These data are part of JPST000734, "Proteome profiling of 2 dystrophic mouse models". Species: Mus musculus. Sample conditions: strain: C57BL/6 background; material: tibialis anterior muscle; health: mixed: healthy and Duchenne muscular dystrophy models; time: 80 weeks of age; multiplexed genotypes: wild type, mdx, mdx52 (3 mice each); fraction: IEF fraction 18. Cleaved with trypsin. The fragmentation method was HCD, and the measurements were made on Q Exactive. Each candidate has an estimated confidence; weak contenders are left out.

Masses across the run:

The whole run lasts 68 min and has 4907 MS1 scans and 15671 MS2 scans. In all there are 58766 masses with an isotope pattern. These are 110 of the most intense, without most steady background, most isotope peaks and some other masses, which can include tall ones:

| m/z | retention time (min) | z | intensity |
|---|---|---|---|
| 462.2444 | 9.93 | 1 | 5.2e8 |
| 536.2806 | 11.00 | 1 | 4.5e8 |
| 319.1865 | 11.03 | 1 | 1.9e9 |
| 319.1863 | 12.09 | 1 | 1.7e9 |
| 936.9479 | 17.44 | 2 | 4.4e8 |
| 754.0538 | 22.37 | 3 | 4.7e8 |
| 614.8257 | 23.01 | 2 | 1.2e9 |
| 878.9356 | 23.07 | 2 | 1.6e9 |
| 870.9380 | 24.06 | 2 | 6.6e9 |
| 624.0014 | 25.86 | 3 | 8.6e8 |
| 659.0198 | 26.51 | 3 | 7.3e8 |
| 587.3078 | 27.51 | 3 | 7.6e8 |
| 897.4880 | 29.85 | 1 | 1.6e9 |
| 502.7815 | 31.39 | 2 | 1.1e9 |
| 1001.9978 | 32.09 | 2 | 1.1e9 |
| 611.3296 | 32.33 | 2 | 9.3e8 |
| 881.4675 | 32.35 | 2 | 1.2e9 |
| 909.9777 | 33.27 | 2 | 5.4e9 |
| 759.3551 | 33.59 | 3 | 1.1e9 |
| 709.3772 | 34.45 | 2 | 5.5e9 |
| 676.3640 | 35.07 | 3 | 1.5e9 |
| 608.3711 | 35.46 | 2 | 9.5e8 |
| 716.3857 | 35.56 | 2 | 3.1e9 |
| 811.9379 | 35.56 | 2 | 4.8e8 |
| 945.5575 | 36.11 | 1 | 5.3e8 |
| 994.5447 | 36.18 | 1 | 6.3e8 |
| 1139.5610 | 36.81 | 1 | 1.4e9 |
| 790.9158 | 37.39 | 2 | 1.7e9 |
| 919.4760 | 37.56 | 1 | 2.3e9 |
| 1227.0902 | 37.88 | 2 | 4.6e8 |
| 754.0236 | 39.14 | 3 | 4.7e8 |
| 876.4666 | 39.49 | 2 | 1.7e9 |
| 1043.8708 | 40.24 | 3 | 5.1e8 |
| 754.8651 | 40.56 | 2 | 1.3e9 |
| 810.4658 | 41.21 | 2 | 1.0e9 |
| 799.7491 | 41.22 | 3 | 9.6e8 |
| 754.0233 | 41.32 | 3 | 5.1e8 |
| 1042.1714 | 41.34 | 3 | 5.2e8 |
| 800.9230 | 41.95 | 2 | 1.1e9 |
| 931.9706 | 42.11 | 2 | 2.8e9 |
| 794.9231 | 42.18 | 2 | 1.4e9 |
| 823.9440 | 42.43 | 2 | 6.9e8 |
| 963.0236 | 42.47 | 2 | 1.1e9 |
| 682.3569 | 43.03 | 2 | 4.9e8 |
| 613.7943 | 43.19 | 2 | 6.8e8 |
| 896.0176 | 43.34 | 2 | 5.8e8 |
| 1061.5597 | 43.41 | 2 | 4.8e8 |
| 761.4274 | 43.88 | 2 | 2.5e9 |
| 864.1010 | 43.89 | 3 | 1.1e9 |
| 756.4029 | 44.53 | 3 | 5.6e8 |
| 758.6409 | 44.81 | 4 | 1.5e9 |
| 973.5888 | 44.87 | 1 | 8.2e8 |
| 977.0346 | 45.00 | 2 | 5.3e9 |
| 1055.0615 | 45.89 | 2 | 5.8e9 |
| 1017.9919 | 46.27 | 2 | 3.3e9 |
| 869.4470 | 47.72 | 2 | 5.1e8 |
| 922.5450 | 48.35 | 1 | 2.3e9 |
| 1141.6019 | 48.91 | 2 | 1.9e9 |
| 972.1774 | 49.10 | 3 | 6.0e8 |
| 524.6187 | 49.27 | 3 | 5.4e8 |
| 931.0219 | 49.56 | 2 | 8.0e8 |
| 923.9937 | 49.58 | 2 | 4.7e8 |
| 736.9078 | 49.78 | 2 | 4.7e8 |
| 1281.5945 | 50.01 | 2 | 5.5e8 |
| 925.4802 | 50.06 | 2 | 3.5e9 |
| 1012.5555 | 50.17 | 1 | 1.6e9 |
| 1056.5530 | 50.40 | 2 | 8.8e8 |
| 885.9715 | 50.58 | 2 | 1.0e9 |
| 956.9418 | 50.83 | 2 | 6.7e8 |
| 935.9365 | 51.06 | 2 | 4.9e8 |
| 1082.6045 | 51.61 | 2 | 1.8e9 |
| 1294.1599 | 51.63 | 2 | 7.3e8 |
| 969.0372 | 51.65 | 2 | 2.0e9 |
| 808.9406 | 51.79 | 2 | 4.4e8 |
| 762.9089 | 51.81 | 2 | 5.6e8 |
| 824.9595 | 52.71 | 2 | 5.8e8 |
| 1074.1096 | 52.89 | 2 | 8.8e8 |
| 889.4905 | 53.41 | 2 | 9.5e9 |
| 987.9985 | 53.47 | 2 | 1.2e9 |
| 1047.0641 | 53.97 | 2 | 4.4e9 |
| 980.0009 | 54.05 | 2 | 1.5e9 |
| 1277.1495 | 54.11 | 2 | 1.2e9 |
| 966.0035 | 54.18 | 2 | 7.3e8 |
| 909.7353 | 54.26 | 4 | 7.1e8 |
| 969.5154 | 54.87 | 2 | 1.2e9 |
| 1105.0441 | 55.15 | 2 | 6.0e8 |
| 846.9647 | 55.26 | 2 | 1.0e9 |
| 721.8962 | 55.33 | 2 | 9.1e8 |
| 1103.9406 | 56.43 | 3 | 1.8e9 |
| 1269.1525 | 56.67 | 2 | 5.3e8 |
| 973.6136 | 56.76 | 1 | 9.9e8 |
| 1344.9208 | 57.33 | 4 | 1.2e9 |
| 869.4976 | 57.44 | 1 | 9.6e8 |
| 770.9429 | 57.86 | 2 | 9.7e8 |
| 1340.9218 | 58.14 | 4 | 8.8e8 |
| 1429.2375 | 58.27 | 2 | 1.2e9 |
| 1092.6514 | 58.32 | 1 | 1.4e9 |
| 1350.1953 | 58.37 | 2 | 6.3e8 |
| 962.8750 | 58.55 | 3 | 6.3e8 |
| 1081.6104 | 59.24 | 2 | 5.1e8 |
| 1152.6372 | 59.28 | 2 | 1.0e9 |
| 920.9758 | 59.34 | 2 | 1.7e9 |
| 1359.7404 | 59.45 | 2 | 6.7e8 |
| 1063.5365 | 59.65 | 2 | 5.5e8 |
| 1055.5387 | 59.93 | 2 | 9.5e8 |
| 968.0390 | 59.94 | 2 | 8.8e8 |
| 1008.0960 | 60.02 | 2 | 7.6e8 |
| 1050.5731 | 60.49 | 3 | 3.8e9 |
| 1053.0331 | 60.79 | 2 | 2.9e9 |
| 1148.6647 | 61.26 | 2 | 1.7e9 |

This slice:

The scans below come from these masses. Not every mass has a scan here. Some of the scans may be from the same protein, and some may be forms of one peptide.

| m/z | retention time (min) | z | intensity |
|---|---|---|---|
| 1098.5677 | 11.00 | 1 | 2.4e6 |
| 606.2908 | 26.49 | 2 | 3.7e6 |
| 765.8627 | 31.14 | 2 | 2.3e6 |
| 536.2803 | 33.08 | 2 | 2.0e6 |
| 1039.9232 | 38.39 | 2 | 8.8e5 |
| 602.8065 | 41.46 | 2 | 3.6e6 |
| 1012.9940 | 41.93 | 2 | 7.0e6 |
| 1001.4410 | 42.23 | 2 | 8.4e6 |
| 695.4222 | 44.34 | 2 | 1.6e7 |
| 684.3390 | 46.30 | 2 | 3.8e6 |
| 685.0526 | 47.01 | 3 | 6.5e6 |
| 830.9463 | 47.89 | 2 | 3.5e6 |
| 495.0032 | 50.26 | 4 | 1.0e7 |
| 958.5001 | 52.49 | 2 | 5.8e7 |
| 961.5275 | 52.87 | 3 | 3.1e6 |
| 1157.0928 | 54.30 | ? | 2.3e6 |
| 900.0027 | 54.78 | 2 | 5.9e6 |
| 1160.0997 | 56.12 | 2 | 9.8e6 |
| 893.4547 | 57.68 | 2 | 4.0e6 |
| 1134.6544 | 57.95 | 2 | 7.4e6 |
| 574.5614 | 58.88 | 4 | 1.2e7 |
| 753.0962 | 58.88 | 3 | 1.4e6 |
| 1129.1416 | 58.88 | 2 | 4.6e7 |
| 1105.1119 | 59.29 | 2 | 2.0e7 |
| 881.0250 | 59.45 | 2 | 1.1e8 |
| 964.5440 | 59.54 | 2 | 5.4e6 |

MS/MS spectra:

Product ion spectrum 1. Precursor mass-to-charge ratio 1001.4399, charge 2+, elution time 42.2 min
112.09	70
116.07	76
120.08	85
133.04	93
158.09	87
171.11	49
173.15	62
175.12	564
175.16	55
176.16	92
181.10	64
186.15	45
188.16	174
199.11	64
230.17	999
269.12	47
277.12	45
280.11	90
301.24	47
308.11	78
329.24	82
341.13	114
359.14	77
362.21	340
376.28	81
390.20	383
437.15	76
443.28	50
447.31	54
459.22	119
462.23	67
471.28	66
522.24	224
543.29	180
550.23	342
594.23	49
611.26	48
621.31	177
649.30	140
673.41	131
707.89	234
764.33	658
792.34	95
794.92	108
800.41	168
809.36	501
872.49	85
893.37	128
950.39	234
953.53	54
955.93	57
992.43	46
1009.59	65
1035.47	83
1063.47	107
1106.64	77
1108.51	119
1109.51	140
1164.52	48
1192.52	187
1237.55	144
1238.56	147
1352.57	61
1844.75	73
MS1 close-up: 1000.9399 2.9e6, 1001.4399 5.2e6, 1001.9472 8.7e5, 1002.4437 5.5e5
Proposed sequence: [TMT6plex]-C[Carbamidomethyl]C[Carbamidomethyl]VDEGLEPTC[Carbamidomethyl]FER with an M+1 precursor, 0.99
Source protein: Dimethylaniline monooxygenase [N-oxide-forming] 2 (Fmo2, Q8K2I3)
Identified fragments:
112.09  Imm-R-NH3
120.08  Imm-F
133.04  Imm-C(cam)
158.09  y1-NH3
171.11  int. GL
175.12  y1
181.10  int. PT-H2O
199.11  int. PT
230.17  tag ion
277.12  int. FE
280.11  int. C[Carbamidomethyl]F-CO
308.11  int. C[Carbamidomethyl]F
341.13  int. PTC[Carbamidomethyl]-H2O
359.14  int. PTC[Carbamidomethyl]
362.21  a1
390.20  b1
437.15  int. C[Carbamidomethyl]FE
522.24  a2
550.23  b2
594.23  y4-NH3
611.26  y4
621.31  a3
649.30  b3
764.33  b4
792.34  y6-NH3
809.36  y6
893.37  b5
950.39  b6
992.43  prec-NH3 2+
1035.47  a7
1063.47  b7
1108.51  y9
1109.51  y9 isotope
1164.52  a8
1192.52  b8
1237.55  y10
1238.56  y10 isotope
1352.57  y11

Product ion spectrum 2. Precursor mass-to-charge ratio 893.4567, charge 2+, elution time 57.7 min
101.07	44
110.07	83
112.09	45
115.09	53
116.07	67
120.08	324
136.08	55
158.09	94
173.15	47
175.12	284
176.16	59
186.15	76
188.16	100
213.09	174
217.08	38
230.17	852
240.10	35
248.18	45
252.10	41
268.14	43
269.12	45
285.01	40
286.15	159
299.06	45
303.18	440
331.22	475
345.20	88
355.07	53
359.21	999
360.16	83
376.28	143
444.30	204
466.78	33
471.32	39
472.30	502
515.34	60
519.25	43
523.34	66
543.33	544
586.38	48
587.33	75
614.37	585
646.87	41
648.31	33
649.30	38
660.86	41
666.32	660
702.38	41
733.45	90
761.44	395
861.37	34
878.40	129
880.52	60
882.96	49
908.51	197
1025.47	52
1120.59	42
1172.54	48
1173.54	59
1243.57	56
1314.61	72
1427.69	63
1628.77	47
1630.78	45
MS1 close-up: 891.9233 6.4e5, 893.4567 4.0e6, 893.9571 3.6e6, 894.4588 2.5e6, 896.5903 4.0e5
Proposed sequence: [TMT6plex]-EIAAFFPDFSEQR, 0.99
Source protein: Nucleoside diphosphate kinase 6 (Nme6, O88425)
Identified fragments:
101.07  Imm-Q
112.09  Imm-R-NH3
120.08  Imm-F
158.09  y1-NH3
175.12  y1
213.09  int. PD
217.08  int. SE
230.17  tag ion
286.15  y2-NH3
303.18  y2
331.22  a1
359.21  b1
360.16  int. FPD
444.30  a2
472.30  b2
515.34  a3
519.25  y4
543.33  b3
586.38  a4
614.37  b4
648.31  y5-H2O
649.30  y5-NH3
666.32  y5
733.45  a5
761.44  b5
861.37  y7-NH3
878.40  y7
880.52  a6
908.51  b6
1025.47  y8
1120.59  b8
1172.54  y9
1173.54  y9 isotope
1243.57  y10
1314.61  y11
1427.69  y12

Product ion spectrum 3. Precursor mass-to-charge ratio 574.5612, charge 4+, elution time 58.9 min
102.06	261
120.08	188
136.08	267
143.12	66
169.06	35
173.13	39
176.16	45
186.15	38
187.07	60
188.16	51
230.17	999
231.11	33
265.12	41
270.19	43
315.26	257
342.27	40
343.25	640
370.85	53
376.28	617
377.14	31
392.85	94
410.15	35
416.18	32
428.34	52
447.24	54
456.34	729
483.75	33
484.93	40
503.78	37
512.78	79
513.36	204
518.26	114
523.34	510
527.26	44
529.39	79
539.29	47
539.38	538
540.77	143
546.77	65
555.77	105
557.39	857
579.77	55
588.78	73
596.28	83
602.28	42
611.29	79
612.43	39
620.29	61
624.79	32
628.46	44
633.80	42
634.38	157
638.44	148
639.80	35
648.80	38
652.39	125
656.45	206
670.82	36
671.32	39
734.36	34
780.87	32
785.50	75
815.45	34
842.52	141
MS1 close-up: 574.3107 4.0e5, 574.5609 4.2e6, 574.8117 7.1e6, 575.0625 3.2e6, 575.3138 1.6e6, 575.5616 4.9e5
Proposed sequence: unknown

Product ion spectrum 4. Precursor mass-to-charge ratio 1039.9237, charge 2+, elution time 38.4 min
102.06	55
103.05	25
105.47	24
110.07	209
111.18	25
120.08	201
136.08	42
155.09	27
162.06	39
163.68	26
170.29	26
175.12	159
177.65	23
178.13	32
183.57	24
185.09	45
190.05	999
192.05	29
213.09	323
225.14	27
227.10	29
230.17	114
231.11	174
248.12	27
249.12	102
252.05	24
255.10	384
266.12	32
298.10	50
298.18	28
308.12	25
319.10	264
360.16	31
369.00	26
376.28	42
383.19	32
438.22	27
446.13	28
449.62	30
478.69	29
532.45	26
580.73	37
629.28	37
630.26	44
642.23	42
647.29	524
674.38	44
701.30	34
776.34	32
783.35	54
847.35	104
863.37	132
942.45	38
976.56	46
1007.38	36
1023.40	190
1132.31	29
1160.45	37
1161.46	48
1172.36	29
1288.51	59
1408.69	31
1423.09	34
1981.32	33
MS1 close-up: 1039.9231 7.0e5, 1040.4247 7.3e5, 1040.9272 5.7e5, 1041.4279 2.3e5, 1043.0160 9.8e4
Proposed sequence: [Acetyl]-M[Oxidation]EFPDLGAHC[Carbamidomethyl]SEPSC[Carbamidomethyl]QR, 0.99
Source protein: AN1-type zinc finger protein 2B (Zfand2b, Q91X58)
Identified fragments:
102.06  Imm-E
110.07  Imm-H
120.08  Imm-F
162.06  a1
175.12  y1
185.09  int. PS
190.05  b1
213.09  int. PD
227.10  int. EP
255.10  b2-CH4SO
266.12  int. GAH
298.10  int. HC[Carbamidomethyl]
319.10  b2
360.16  int. FPD
383.19  int. PDLG
580.73  y9 2+
629.28  y5-H2O
630.26  y5-NH3
647.29  y5
701.30  y12 2+
776.34  y6
863.37  y7
1023.40  y8
1160.45  y9
1161.46  y9 isotope
1288.51  y11

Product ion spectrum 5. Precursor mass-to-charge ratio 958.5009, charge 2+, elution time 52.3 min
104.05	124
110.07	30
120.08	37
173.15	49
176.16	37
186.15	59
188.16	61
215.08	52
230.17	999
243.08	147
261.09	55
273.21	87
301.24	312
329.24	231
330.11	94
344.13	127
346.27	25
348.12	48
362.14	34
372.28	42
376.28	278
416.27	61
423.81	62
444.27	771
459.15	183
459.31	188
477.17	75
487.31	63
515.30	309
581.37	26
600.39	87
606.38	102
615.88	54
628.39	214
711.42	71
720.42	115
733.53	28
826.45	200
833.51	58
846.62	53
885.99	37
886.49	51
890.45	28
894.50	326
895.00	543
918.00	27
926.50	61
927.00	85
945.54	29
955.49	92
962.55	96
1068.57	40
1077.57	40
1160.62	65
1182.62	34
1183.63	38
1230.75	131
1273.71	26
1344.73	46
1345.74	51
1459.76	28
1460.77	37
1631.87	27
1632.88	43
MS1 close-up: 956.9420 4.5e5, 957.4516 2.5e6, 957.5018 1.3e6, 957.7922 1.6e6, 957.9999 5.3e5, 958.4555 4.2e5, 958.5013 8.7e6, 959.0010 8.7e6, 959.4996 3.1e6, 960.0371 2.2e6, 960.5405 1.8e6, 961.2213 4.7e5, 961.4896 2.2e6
Proposed sequence: [TMT6plex]-VDALM[Oxidation]DEINFM[Oxidation]K[TMT6plex], 0.99
Source protein: Keratin, type II cytoskeletal 5 (Krt5, Q922U2) (or a close relative), a common contaminant
Identified fragments:
104.05  Imm-M
120.08  Imm-F
230.17  tag ion
301.24  a1
329.24  b1
376.28  y1
416.27  a2
444.27  b2
459.31  y2-CH4SO
487.31  a3
515.30  b3
600.39  a4
606.38  y3-CH4SO
628.39  b4
711.42  b5-CH4SO
720.42  y4-CH4SO
826.45  b6-CH4SO
833.51  y5-CH4SO
890.45  b6
926.50  prec-CH4SO 2+
927.00  prec-CH4SO 2+ isotope
955.49  b7-CH4SO
962.55  y6-CH4SO
1068.57  b8-CH4SO
1077.57  y7-CH4SO
1182.62  b9-CH4SO
1183.63  b9-CH4SO isotope

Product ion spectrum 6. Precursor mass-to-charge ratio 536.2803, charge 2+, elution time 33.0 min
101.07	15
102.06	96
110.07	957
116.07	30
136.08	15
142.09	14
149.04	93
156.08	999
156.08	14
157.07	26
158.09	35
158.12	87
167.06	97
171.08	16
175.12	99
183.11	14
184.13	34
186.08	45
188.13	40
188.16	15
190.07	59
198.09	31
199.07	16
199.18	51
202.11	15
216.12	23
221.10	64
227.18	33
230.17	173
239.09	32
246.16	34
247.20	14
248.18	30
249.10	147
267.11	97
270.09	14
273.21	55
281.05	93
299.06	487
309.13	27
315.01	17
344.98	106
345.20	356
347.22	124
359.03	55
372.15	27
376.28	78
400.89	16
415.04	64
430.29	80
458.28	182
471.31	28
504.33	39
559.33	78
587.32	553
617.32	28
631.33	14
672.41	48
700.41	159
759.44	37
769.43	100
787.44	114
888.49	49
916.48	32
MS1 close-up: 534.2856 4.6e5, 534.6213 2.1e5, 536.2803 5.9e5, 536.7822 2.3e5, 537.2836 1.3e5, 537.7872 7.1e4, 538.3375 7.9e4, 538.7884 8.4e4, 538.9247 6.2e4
Proposed sequence: [TMT6plex]-DIELSEH, 0.95
Source protein: Myomesin 2 (Myom2, Q14BI5)
Identified fragments:
102.06  Imm-E
110.07  Imm-H
156.08  y1
230.17  tag ion
267.11  y2-H2O
345.20  b1
372.15  y3
430.29  a2
458.28  b2
559.33  a3
587.32  b3
672.41  a4
700.41  b4
759.44  a5
769.43  b5-H2O
787.44  b5
888.49  a6
916.48  b6

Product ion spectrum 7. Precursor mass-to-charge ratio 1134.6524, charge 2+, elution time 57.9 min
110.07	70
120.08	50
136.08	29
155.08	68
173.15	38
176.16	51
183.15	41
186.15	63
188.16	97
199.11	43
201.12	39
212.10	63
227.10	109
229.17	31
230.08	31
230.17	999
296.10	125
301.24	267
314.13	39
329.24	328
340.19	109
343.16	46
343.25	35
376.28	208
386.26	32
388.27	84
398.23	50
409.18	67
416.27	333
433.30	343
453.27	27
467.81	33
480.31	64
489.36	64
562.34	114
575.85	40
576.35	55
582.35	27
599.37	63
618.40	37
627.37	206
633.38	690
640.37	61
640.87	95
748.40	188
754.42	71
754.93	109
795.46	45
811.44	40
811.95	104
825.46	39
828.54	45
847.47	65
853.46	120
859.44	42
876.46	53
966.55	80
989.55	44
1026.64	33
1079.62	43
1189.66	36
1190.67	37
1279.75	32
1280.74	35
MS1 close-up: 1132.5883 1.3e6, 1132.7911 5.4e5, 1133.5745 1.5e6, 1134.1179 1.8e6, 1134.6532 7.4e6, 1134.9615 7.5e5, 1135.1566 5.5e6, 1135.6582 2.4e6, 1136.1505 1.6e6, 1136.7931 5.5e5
Proposed sequence: [TMT6plex]-VSPNPELLSLLQN[Deamidated]AEGK[TMT6plex], 0.99
Source protein: Synaptopodin-2 (Synpo2, Q91YE8)
Identified fragments:
199.11  int. PE-CO
201.12  int. LS
212.10  int. PN
227.10  int. PE
230.17  tag ion
301.24  a1
329.24  b1
340.19  int. PEL
376.28  y1
388.27  a2
416.27  b2
433.30  y2
453.27  int. PELL
562.34  y3
599.37  a4
627.37  b4
633.38  y4
748.40  y5
825.46  a6
853.46  b6
859.44  y6-NH3
876.46  y6
966.55  b7
989.55  y7
1079.62  b8
1189.66  y9
1190.67  y9 isotope
1279.75  b10

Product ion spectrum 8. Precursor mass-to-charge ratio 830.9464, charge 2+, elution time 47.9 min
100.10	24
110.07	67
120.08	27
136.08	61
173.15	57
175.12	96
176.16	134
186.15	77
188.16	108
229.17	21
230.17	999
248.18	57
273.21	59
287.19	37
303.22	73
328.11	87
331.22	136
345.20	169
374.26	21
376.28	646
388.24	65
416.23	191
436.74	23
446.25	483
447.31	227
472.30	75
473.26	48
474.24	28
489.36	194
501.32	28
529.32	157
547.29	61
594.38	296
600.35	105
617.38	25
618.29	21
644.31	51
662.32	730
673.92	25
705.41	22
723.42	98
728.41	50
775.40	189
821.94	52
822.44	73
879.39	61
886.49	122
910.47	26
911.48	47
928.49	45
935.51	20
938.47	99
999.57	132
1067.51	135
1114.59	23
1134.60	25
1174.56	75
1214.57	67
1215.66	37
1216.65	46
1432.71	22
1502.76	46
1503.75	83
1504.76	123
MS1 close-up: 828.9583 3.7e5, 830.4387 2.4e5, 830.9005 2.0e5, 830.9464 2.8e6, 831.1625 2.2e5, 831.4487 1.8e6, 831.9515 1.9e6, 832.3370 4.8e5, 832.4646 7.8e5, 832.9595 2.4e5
Proposed sequence: [TMT6plex]-TDTDLYEFAK[TMT6plex], 0.99
Source protein: Peptidylprolyl isomerase domain and WD repeat-containing protein 1 (Ppwd1, Q8CEC6)
Identified fragments:
120.08  Imm-F
136.08  Imm-Y
230.17  tag ion
303.22  a1
331.22  b1
376.28  y1
446.25  b2
447.31  y2
547.29  b3
594.38  y3
644.31  b4-H2O
662.32  b4
705.41  y4-H2O
723.42  y4
775.40  b5
821.94  prec-H2O 2+
822.44  prec-NH3 2+
886.49  y5
910.47  a6
938.47  b6
999.57  y6
1067.51  b7
1114.59  y7
1214.57  b8
1215.66  y8

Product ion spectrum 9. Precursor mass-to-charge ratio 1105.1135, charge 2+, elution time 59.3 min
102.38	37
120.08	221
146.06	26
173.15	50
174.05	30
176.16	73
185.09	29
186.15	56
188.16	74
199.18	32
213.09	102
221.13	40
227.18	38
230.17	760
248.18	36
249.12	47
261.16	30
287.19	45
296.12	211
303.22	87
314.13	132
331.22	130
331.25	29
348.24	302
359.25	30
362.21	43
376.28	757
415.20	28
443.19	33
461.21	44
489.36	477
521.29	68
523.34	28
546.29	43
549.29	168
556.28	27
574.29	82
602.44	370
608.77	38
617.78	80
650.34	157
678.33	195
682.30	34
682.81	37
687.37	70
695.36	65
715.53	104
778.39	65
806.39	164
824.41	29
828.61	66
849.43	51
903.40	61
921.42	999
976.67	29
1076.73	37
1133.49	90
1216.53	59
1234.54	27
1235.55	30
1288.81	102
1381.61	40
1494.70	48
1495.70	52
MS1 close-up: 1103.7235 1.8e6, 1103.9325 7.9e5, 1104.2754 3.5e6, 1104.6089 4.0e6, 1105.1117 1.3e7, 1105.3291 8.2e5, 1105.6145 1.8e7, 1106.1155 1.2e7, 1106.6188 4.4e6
Proposed sequence: [TMT6plex]-TW[Dioxidation]EQDPDTFLIIIK[TMT6plex], 0.90
Source protein: 3-hydroxyisobutyryl-CoA hydrolase, mitochondrial (Hibch, Q8QZS1)
Identified fragments:
120.08  Imm-F
185.09  int. DP-CO
199.18  int. LI-CO
213.09  int. DP
221.13  int. TF-CO
227.18  int. LI
230.17  tag ion
249.12  int. TF
261.16  int. FL
296.12  int. PDT-H2O
303.22  a1
314.13  int. PDT
331.22  b1
359.25  y1-NH3
362.21  int. TFL
376.28  y1
461.21  int. PDTF
489.36  y2
521.29  a2
549.29  b2
574.29  int. PDTFL
602.44  y3
650.34  a3
678.33  b3
687.37  int. PDTFLI
715.53  y4
778.39  a4
806.39  b4
828.61  y5
903.40  b5-H2O
921.42  b5
1076.73  y7
1133.49  b7
1216.53  b8-H2O
1234.54  b8
1235.55  b8 isotope
1288.81  y9
1381.61  b9
1494.70  b10
1495.70  b10 isotope

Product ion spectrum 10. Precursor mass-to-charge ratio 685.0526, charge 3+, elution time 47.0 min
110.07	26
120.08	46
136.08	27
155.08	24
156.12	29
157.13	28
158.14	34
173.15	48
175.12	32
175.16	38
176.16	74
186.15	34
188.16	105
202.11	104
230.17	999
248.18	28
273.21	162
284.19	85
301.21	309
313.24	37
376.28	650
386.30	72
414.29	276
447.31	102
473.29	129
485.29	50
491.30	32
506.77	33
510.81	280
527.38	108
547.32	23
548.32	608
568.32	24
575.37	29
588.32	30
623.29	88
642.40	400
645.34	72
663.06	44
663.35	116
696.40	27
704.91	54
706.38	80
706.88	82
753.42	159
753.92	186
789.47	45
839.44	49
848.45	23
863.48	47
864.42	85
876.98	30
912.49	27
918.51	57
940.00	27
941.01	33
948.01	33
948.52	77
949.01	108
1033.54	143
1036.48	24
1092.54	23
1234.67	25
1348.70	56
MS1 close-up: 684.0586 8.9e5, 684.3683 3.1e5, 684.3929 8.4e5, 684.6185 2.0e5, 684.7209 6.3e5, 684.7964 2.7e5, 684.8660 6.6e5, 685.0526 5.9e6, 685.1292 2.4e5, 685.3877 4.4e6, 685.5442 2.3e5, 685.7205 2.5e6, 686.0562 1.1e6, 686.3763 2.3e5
Proposed sequence: [TMT6plex]-ALLDFEDK[TMT6plex]N[Deamidated]GDK[TMT6plex], 0.99
Source protein: Major vault protein (Mvp, Q9EQK5)
Identified fragments:
120.08  Imm-F
230.17  tag ion
273.21  a1
301.21  b1
376.28  y1
386.30  a2
414.29  b2
473.29  y2-H2O
491.30  y2
510.81  y5 2+
527.38  b3
548.32  y3
568.32  y6 2+
588.32  int. DK[TMT6plex]N[Deamidated]
642.40  b4
645.34  y4-H2O
663.35  y4
706.38  y8 2+
706.88  y8 2+ isotope
753.42  b9 2+
753.92  b9 2+ isotope
789.47  b5
839.44  b11 2+
876.98  y11 2+
918.51  b6
1033.54  b7

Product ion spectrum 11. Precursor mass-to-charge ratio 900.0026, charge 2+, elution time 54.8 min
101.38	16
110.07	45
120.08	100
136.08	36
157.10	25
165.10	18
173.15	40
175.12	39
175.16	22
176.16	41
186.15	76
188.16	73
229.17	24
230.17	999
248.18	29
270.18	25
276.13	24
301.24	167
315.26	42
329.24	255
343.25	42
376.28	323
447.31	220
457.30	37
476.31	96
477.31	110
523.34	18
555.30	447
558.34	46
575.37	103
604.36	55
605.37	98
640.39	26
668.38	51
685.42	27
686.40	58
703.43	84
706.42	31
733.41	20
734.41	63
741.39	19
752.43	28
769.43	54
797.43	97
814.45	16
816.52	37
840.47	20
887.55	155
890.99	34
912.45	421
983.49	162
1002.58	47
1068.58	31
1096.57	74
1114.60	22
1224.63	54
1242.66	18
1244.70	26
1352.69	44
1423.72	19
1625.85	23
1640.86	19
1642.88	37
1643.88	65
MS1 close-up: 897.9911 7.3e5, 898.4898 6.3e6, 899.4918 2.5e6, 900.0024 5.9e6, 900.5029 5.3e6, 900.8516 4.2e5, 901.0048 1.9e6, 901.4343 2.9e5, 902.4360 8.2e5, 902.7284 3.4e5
Proposed sequence: [TMT6plex]-LN[Ammonia-loss]DLEDALQQAK[TMT6plex], 0.50
Source protein: Keratin, type II cytoskeletal 1 (KRT1, P04264, Homo sapiens) (or a close relative), a common contaminant, if the peptide is right
Identified fragments:
230.17  tag ion
315.26  a1
343.25  b1
376.28  y1
447.31  y2
555.30  b3
558.34  y3-NH3
575.37  y3
640.39  a4
668.38  b4
685.42  y4-H2O
686.40  y4-NH3
703.43  y4
769.43  a5
797.43  b5
816.52  y5
887.55  y6
890.99  prec-H2O 2+
912.45  b6
983.49  b7
1002.58  y7
1068.58  a8
1096.57  b8
1114.60  y8-NH3
1224.63  b9
1244.70  y9
1352.69  b10
1423.72  b11

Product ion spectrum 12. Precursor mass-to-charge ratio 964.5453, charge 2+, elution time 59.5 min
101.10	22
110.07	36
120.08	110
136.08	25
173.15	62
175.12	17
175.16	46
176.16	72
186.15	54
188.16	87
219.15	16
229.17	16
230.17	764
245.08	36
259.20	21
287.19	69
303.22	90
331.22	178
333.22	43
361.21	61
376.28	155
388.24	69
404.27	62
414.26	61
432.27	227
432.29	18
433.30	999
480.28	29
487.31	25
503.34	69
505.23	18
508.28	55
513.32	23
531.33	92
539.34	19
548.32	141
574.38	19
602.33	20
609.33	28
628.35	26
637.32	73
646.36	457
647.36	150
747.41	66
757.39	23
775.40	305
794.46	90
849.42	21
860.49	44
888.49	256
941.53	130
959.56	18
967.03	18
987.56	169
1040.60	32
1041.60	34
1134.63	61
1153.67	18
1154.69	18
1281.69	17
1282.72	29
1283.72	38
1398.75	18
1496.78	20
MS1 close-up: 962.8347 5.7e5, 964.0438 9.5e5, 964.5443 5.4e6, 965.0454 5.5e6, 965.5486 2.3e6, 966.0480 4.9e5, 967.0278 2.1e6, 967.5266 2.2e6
Proposed sequence: [TMT6plex]-TTVDELVFFVN[Deamidated]GK[TMT6plex], 0.99
Source protein: Xanthine dehydrogenase/oxidase (Xdh, Q00519)
Identified fragments:
120.08  Imm-F
230.17  tag ion
245.08  int. DE
303.22  a1
331.22  b1
376.28  y1
404.27  a2
414.26  b2-H2O
432.27  b2
433.30  y2
503.34  a3
513.32  b3-H2O
531.33  b3
548.32  y3
628.35  b4-H2O
646.36  b4
747.41  a5
757.39  b5-H2O
775.40  b5
794.46  y5
860.49  a6
888.49  b6
941.53  y6
959.56  a7
987.56  b7
1040.60  y7
1041.60  y7 isotope
1134.63  b8
1153.67  y8
1154.69  y8 isotope
1281.69  b9
1282.72  y9
1283.72  y9 isotope

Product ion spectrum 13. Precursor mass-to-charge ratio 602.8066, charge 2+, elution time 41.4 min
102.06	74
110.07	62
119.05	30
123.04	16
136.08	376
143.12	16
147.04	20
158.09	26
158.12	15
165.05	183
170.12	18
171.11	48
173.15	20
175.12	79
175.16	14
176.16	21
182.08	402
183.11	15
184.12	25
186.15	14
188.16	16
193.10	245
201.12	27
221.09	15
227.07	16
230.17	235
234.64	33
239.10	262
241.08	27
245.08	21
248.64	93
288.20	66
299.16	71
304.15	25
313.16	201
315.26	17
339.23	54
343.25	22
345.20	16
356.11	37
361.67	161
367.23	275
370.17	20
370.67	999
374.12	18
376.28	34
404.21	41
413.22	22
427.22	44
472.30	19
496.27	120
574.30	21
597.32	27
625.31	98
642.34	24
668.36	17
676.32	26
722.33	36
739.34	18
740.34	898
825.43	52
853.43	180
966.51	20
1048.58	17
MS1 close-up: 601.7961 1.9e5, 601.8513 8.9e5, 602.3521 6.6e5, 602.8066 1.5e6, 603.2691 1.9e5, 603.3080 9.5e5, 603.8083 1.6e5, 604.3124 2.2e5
Proposed sequence: [TMT6plex]-HEEDLLGY, 0.99
Source protein: Myomesin 2 (Myom2, Q14BI5)
Identified fragments:
102.06  Imm-E
110.07  Imm-H
136.08  Imm-Y
143.12  int. LG-CO
171.11  int. LG
182.08  y1
221.09  y2-H2O
227.07  int. ED-H2O
230.17  tag ion
239.10  y2
245.08  int. ED
339.23  a1
356.11  int. EED-H2O
361.67  b4-H2O 2+
367.23  b1
370.67  b4 2+
374.12  int. EED
427.22  b5 2+
496.27  b2
597.32  a3
625.31  b3
722.33  b4-H2O
740.34  b4
825.43  a5
853.43  b5
966.51  b6

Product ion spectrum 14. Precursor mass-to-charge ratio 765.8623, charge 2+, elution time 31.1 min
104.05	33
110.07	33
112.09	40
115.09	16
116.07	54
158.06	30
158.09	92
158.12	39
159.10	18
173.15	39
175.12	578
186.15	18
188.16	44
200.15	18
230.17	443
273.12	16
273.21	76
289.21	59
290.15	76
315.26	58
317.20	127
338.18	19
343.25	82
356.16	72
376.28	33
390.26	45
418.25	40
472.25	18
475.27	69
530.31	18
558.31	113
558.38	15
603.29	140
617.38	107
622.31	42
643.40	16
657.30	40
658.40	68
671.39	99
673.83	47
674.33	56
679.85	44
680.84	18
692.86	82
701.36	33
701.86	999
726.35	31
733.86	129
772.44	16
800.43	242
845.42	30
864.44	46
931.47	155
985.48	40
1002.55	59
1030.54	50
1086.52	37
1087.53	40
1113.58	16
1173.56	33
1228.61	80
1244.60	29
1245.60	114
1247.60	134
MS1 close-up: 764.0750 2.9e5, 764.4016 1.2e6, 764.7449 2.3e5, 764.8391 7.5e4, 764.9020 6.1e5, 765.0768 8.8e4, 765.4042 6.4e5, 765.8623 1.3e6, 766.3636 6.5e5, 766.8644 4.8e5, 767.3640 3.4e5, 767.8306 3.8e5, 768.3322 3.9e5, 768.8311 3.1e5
Proposed sequence: [TMT6plex]-STGM[Oxidation]IEM[Oxidation]VMDR, 0.80; else [TMT6plex]-STGM[Oxidation]IEMVM[Oxidation]DR, 0.20
Too few site-determining ions to place the modification firmly.
Source protein: Myomesin 2 (Myom2, Q14BI5)
Identified fragments (best match):
104.05  Imm-M
112.09  Imm-R-NH3
158.09  y1-NH3
175.12  y1
230.17  tag ion
273.12  y2-NH3
289.21  a1
290.15  y2
317.20  b1
390.26  a2
418.25  b2
475.27  b3
558.31  b4-CH4SO
603.29  y5-CH4SO
622.31  b4
671.39  b5-CH4SO
733.86  prec-CH4SO 2+
800.43  b6-CH4SO
845.42  y7-CH4SO
864.44  b6

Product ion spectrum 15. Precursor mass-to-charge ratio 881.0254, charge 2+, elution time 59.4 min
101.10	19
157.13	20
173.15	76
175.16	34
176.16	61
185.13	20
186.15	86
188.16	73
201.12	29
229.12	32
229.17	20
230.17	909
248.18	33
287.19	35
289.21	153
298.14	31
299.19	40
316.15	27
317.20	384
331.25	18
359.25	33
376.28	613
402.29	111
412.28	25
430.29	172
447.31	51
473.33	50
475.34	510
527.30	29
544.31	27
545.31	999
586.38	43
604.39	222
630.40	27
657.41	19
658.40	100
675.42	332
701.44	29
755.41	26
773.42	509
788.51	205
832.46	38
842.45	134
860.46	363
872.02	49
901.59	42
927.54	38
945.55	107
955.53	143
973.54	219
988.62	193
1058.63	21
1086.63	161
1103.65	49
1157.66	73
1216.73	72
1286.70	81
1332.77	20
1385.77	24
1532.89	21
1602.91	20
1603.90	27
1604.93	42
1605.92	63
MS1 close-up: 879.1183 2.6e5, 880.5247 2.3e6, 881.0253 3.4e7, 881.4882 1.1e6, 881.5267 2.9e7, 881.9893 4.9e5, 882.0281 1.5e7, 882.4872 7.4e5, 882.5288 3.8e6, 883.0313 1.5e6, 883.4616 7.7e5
Proposed sequence: [TMT6plex]-SLDLDSIIAEVK[TMT6plex], 0.99
Source protein: Keratin, type II cytoskeletal 1 (KRT1, P04264, Homo sapiens) (or a close relative), a common contaminant
Identified fragments:
157.13  int. IA-CO
185.13  int. IA
201.12  int. SI
229.12  int. LD
230.17  tag ion
289.21  a1
298.14  int. LDS-H2O
316.15  int. LDS
317.20  b1
359.25  y1-NH3
376.28  y1
402.29  a2
412.28  b2-H2O
430.29  b2
475.34  y2
527.30  b3-H2O
545.31  b3
586.38  y3-H2O
604.39  y3
630.40  a4
657.41  y4-H2O
658.40  b4
675.42  y4
755.41  b5-H2O
773.42  b5
788.51  y5
832.46  a6
842.45  b6-H2O
860.46  b6
872.02  prec-H2O 2+
901.59  y6
945.55  a7
955.53  b7-H2O
973.54  b7
988.62  y7
1058.63  a8
1086.63  b8
1103.65  y8
1157.66  b9
1216.73  y9
1286.70  b10
1385.77  b11

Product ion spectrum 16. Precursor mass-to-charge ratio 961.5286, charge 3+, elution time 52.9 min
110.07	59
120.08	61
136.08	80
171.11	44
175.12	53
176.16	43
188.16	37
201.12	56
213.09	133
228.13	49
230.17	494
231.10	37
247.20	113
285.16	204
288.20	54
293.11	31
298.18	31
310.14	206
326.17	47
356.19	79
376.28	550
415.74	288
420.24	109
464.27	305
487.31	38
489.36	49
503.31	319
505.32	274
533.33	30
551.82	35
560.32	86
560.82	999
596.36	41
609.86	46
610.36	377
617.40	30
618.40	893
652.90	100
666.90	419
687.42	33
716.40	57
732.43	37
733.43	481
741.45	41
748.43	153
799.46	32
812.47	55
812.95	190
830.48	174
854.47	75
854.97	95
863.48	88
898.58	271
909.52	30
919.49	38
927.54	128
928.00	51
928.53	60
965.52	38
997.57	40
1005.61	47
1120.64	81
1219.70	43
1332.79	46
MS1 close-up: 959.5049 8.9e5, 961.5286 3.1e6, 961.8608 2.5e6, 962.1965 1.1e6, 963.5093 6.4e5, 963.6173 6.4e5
Proposed sequence: [TMT6plex]-W[Trp->Kynurenin]LK[TMT6plex]DDVLYETETPPDLEK[TMT6plex], 0.90
Source protein: Myomesin 2 (Myom2, Q14BI5)
Identified fragments:
136.08  Imm-Y
213.09  int. PD
230.17  tag ion
231.10  int. ET
293.11  int. YE
310.14  int. PPD
326.17  int. PDL
376.28  y1
415.74  y5 2+
420.24  b1
464.27  y6 2+
487.31  y2-H2O
503.31  b4 2+
505.32  y2
533.33  b2
551.82  b5-H2O 2+
560.82  b5 2+
610.36  b6 2+
618.40  y3
666.90  b7 2+
716.40  y4-NH3
733.43  y4
748.43  b8 2+
812.47  y5-H2O
812.95  b9 2+
830.48  y5
854.47  b10-H2O 2+
854.97  b10-NH3 2+
863.48  b10 2+
909.52  y6-H2O
919.49  b11-NH3 2+
927.54  y6
928.00  b11 2+
1005.61  b4
1120.64  b5
1219.70  b6
1332.79  b7

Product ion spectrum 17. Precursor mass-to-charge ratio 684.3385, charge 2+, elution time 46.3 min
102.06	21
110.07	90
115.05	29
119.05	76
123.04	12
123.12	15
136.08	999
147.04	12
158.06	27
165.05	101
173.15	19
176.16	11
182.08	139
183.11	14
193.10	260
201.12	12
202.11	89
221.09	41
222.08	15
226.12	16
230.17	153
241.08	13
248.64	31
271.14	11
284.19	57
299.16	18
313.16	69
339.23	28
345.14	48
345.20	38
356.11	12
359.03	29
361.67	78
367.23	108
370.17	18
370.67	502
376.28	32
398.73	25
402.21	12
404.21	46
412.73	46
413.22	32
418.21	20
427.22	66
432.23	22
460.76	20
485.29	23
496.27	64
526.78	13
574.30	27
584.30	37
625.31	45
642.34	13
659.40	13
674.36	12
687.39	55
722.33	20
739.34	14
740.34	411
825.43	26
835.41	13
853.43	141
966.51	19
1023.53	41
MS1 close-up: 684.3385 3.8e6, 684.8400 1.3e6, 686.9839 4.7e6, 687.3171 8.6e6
Against scan 13, this peptide measures about 163.06 Da heavier. The peaks in common include scan 13's b2, b3, b4, b4 2+, b5, b5 2+, b6 and y1.
Proposed sequence: [TMT6plex]-HEEDLLGYY, 0.99
Source protein: Myomesin 2 (Myom2, Q14BI5)
Identified fragments:
102.06  Imm-E
110.07  Imm-H
136.08  Imm-Y
182.08  y1
193.10  int. GY-CO
221.09  int. GY
230.17  tag ion
339.23  a1
345.14  y2
361.67  b4-H2O 2+
367.23  b1
370.67  b4 2+
418.21  b5-H2O 2+
427.22  b5 2+
496.27  b2
625.31  b3
722.33  b4-H2O
740.34  b4
825.43  a5
835.41  b5-H2O
853.43  b5
966.51  b6
1023.53  b7

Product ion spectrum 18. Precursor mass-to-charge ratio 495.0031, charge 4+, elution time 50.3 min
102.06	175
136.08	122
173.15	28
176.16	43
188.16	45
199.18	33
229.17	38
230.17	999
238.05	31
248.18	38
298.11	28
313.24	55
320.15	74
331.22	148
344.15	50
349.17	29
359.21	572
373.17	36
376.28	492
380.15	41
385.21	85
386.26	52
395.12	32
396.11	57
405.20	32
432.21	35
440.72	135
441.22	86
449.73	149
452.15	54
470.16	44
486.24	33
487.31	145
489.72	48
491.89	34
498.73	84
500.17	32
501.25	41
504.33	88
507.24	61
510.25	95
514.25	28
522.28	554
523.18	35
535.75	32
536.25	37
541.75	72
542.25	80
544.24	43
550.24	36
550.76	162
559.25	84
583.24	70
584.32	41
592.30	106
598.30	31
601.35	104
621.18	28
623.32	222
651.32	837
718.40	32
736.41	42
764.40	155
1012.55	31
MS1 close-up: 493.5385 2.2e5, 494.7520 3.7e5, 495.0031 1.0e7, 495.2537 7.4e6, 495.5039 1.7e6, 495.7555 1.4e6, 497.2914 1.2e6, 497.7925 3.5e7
Proposed sequence: [TMT6plex]-EYELLSDELNQK[TMT6plex] and a calcium ion in place of two protons (+37.947 Da), position not fixed by the fragments, 0.90
Source protein: Kinesin-1 heavy chain (Kif5b, Q61768)
Identified fragments:
102.06  Imm-E
136.08  Imm-Y
230.17  tag ion
331.22  a1
359.21  b1
376.28  y1
395.12  int. E[Cation:Ca]LN
396.11  int. DE[Cation:Ca]L
440.72  y5-H2O 2+
441.22  y5-NH3 2+
449.73  y5 2+
487.31  y2-NH3
498.73  y6-NH3 2+
504.33  y2
507.24  y6 2+
522.28  b2
523.18  int. E[Cation:Ca]LNQ
541.75  y7-H2O 2+
542.25  y7-NH3 2+
550.76  y7 2+
598.30  y8-H2O 2+
601.35  y3-NH3
623.32  a3
651.32  b3
736.41  a4
764.40  b4

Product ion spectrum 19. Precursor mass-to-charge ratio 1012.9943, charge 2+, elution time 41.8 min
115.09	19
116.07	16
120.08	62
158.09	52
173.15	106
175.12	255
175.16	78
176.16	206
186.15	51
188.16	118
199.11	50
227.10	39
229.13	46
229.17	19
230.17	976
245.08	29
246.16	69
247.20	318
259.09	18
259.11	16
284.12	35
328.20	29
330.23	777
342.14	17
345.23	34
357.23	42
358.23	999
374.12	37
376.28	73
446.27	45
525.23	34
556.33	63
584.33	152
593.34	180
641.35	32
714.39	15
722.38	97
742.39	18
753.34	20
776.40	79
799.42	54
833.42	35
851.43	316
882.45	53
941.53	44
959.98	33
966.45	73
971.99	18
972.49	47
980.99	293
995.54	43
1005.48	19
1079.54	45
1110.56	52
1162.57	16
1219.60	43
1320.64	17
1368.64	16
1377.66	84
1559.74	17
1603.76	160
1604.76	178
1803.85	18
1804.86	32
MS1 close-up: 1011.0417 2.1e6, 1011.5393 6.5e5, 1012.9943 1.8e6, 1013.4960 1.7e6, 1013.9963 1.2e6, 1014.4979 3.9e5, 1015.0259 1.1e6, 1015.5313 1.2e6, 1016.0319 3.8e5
Proposed sequence: [TMT6plex]-QPEGTGM[Oxidation]IDEEFTVAR, 0.99
Source protein: Kinesin-1 heavy chain (Kif5b, Q61768)
Identified fragments:
120.08  Imm-F
158.09  y1-NH3
175.12  y1
199.11  int. PE-CO
227.10  int. PE
229.13  y2-NH3
230.17  tag ion
245.08  int. DE
246.16  y2
259.09  int. EE
284.12  int. PEG
328.20  y3-NH3
330.23  a1
345.23  y3
358.23  b1
374.12  int. DEE
446.27  y4
556.33  a3
584.33  b3
593.34  y5
641.35  b4
722.38  y6
742.39  b5
799.42  b6
833.42  y7-H2O
851.43  y7
882.45  b7-CH4SO
966.45  y8
980.99  prec-CH4SO 2+
995.54  b8-CH4SO
1079.54  y9
1110.56  b9-CH4SO
1162.57  y10-CH4SO
1219.60  y11-CH4SO
1320.64  y12-CH4SO
1377.66  y13-CH4SO
1603.76  y15-CH4SO
1604.76  y15-CH4SO isotope

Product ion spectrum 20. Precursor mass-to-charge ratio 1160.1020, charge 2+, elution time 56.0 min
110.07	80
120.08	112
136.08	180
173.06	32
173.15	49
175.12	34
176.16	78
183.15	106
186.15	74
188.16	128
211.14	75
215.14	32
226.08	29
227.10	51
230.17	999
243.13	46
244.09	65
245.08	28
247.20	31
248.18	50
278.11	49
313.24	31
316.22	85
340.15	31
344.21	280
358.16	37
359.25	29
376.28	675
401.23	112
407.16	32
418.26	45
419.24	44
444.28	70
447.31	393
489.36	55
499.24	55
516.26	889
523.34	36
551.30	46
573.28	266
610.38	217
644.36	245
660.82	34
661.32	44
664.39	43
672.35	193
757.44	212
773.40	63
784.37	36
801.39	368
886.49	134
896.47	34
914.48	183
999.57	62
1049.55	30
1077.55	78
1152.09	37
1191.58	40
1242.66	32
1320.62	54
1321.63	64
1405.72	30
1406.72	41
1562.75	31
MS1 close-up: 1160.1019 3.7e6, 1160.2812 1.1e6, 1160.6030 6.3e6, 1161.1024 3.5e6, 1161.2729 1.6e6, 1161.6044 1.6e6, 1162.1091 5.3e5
Proposed sequence: [TMT6plex]-NGDGVELYNEIEFYAK[TMT6plex], 0.99
Source protein: Putative protein PTGES3L (Ptges3l, Q9D9A7)
Identified fragments:
120.08  Imm-F
136.08  Imm-Y
173.06  int. GD
215.14  int. EL-CO
226.08  int. NE-H2O
230.17  tag ion
243.13  int. EL
244.09  int. NE
278.11  int. YN
316.22  a1
344.21  b1
359.25  y1-NH3
376.28  y1
401.23  b2
407.16  int. YNE
447.31  y2
499.24  b3-NH3
516.26  b3
573.28  b4
610.38  y3
644.36  a5
672.35  b5
757.44  y4
773.40  a6
784.37  b6-NH3
801.39  b6
886.49  y5
896.47  b7-H2O
914.48  b7
999.57  y6
1049.55  a8
1077.55  b8
1191.58  b9
1242.66  y8
1320.62  b10
1321.63  b10 isotope
1405.72  y9
1406.72  y9 isotope
1562.75  b12

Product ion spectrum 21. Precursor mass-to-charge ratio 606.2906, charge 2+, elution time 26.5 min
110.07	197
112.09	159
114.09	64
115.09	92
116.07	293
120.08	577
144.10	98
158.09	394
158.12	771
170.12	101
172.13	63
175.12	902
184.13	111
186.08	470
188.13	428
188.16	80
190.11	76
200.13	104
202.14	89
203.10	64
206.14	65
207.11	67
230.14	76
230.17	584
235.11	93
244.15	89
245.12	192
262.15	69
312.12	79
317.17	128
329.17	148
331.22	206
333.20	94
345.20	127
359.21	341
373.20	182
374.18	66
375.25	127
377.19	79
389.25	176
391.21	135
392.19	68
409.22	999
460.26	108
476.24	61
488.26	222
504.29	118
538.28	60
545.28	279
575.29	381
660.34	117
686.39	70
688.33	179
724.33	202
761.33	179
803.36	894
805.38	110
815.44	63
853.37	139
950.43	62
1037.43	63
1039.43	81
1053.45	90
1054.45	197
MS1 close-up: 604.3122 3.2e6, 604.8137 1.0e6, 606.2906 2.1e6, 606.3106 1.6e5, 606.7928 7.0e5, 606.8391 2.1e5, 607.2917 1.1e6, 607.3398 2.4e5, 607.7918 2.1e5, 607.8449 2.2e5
Proposed sequence: [TMT6plex]-EEGEEFSR, 0.99
Source protein: Histidine-rich calcium-binding protein (Hrc, Q9WVE4)
Identified fragments:
112.09  Imm-R-NH3
120.08  Imm-F
158.09  y1-NH3
175.12  y1
207.11  int. FS-CO
230.17  tag ion
235.11  int. FS
245.12  y2-NH3
262.15  y2
331.22  a1
359.21  b1
391.21  y3-H2O
392.19  y3-NH3
409.22  y3
460.26  a2
488.26  b2
545.28  b3
724.33  y6
803.36  b5
853.37  y7
950.43  b6

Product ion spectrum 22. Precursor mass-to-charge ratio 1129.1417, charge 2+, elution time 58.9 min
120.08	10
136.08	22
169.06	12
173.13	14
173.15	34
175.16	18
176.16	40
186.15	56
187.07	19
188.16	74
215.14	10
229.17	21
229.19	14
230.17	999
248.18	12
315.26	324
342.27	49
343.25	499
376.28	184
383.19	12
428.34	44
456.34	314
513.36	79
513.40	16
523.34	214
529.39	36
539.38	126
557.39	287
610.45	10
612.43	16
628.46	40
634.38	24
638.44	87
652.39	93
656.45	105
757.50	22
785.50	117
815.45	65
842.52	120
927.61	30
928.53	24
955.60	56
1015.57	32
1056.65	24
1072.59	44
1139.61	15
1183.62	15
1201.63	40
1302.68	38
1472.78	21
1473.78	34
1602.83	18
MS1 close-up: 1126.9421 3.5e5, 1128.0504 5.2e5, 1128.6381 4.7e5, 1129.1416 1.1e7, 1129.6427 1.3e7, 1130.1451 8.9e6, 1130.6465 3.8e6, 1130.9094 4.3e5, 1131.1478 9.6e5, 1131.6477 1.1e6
Proposed sequence: [TMT6plex]-ILTVEGLTEGSLYEFK[TMT6plex], 0.99
Source protein: Myomesin 2 (Myom2, Q14BI5)
Identified fragments:
120.08  Imm-F
136.08  Imm-Y
169.06  int. EG-H2O
187.07  int. EG
215.14  int. LT
230.17  tag ion
315.26  a1
343.25  b1
376.28  y1
428.34  a2
456.34  b2
523.34  y2
529.39  a3
539.38  b3-H2O
557.39  b3
628.46  a4
634.38  y3-H2O
638.44  b4-H2O
652.39  y3
656.45  b4
757.50  a5
785.50  b5
815.45  y4
842.52  b6
927.61  a7
928.53  y5
955.60  b7
1015.57  y6
1056.65  b8
1072.59  y7
1183.62  y8-H2O
1201.63  y8
1302.68  y9
1472.78  y11
1473.78  y11 isotope

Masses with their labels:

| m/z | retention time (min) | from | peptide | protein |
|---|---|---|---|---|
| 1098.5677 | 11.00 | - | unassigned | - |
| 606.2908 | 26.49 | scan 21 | [TMT6plex]-EEGEEFSR | Hrc |
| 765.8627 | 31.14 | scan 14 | [TMT6plex]-STGM[Oxidation]IEM[Oxidation]VMDR (site uncertain) | Myom2 |
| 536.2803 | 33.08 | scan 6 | [TMT6plex]-DIELSEH | Myom2 |
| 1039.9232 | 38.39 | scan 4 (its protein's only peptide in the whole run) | [Acetyl]-M[Oxidation]EFPDLGAHC[Carbamidomethyl]SEPSC[Carbamidomethyl]QR | Zfand2b (rests on one peptide) |
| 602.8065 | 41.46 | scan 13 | [TMT6plex]-HEEDLLGY | Myom2 |
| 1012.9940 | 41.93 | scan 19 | [TMT6plex]-QPEGTGM[Oxidation]IDEEFTVAR | Kif5b |
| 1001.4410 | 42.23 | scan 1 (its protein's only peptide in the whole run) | [TMT6plex]-C[Carbamidomethyl]C[Carbamidomethyl]VDEGLEPTC[Carbamidomethyl]FER with an M+1 precursor | Fmo2 (rests on one peptide) |
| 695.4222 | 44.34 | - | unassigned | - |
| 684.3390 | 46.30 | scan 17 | [TMT6plex]-HEEDLLGYY | Myom2 |
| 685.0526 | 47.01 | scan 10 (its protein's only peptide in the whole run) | [TMT6plex]-ALLDFEDK[TMT6plex]N[Deamidated]GDK[TMT6plex] | Mvp (rests on one peptide) |
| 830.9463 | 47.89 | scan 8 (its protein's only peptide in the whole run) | [TMT6plex]-TDTDLYEFAK[TMT6plex] | Ppwd1 (rests on one peptide) |
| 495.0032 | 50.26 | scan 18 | [TMT6plex]-EYELLSDELNQK[TMT6plex] with a calcium ion in place of two protons (+37.947 Da) (unlocalised) | Kif5b |
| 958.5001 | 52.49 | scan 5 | [TMT6plex]-VDALM[Oxidation]DEINFM[Oxidation]K[TMT6plex] | Krt5 (or a close relative), a contaminant |
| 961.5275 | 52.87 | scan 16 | [TMT6plex]-W[Trp->Kynurenin]LK[TMT6plex]DDVLYETETPPDLEK[TMT6plex] | Myom2 |
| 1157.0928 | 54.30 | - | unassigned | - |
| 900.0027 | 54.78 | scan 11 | [TMT6plex]-LN[Ammonia-loss]DLEDALQQAK[TMT6plex] (only a guess) | KRT1 of Homo sapiens (or a close relative), a contaminant, if the peptide is right |
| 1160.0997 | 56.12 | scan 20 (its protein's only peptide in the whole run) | [TMT6plex]-NGDGVELYNEIEFYAK[TMT6plex] | Ptges3l (rests on one peptide) |
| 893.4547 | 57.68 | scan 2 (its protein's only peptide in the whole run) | [TMT6plex]-EIAAFFPDFSEQR | Nme6 (rests on one peptide) |
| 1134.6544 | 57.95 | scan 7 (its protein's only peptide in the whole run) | [TMT6plex]-VSPNPELLSLLQN[Deamidated]AEGK[TMT6plex] | Synpo2 (rests on one peptide) |
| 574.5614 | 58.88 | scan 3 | unassigned | - |
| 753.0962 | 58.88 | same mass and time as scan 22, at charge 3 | [TMT6plex]-ILTVEGLTEGSLYEFK[TMT6plex] | Myom2 |
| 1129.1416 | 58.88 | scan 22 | [TMT6plex]-ILTVEGLTEGSLYEFK[TMT6plex] | Myom2 |
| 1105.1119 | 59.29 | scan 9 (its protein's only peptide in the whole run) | [TMT6plex]-TW[Dioxidation]EQDPDTFLIIIK[TMT6plex] | Hibch (rests on one peptide) |
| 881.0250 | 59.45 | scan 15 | [TMT6plex]-SLDLDSIIAEVK[TMT6plex] | KRT1 of Homo sapiens (or a close relative), a contaminant |
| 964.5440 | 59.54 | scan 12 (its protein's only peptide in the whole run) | [TMT6plex]-TTVDELVFFVN[Deamidated]GK[TMT6plex] | Xdh (rests on one peptide) |

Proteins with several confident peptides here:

- Scans 6, 13, 14, 16, 17 and 22: 6 peptides of Myomesin 2 (Myom2, Q14BI5). These scans cover residues 637-645, 769-784, 1069-1079, 1163-1180 and 1384-1390 of its 1463 residues.
- Scans 18 and 19: 2 peptides of Kinesin-1 heavy chain (Kif5b, Q61768). These scans cover residues 515-526 and 576-591 of its 963 residues.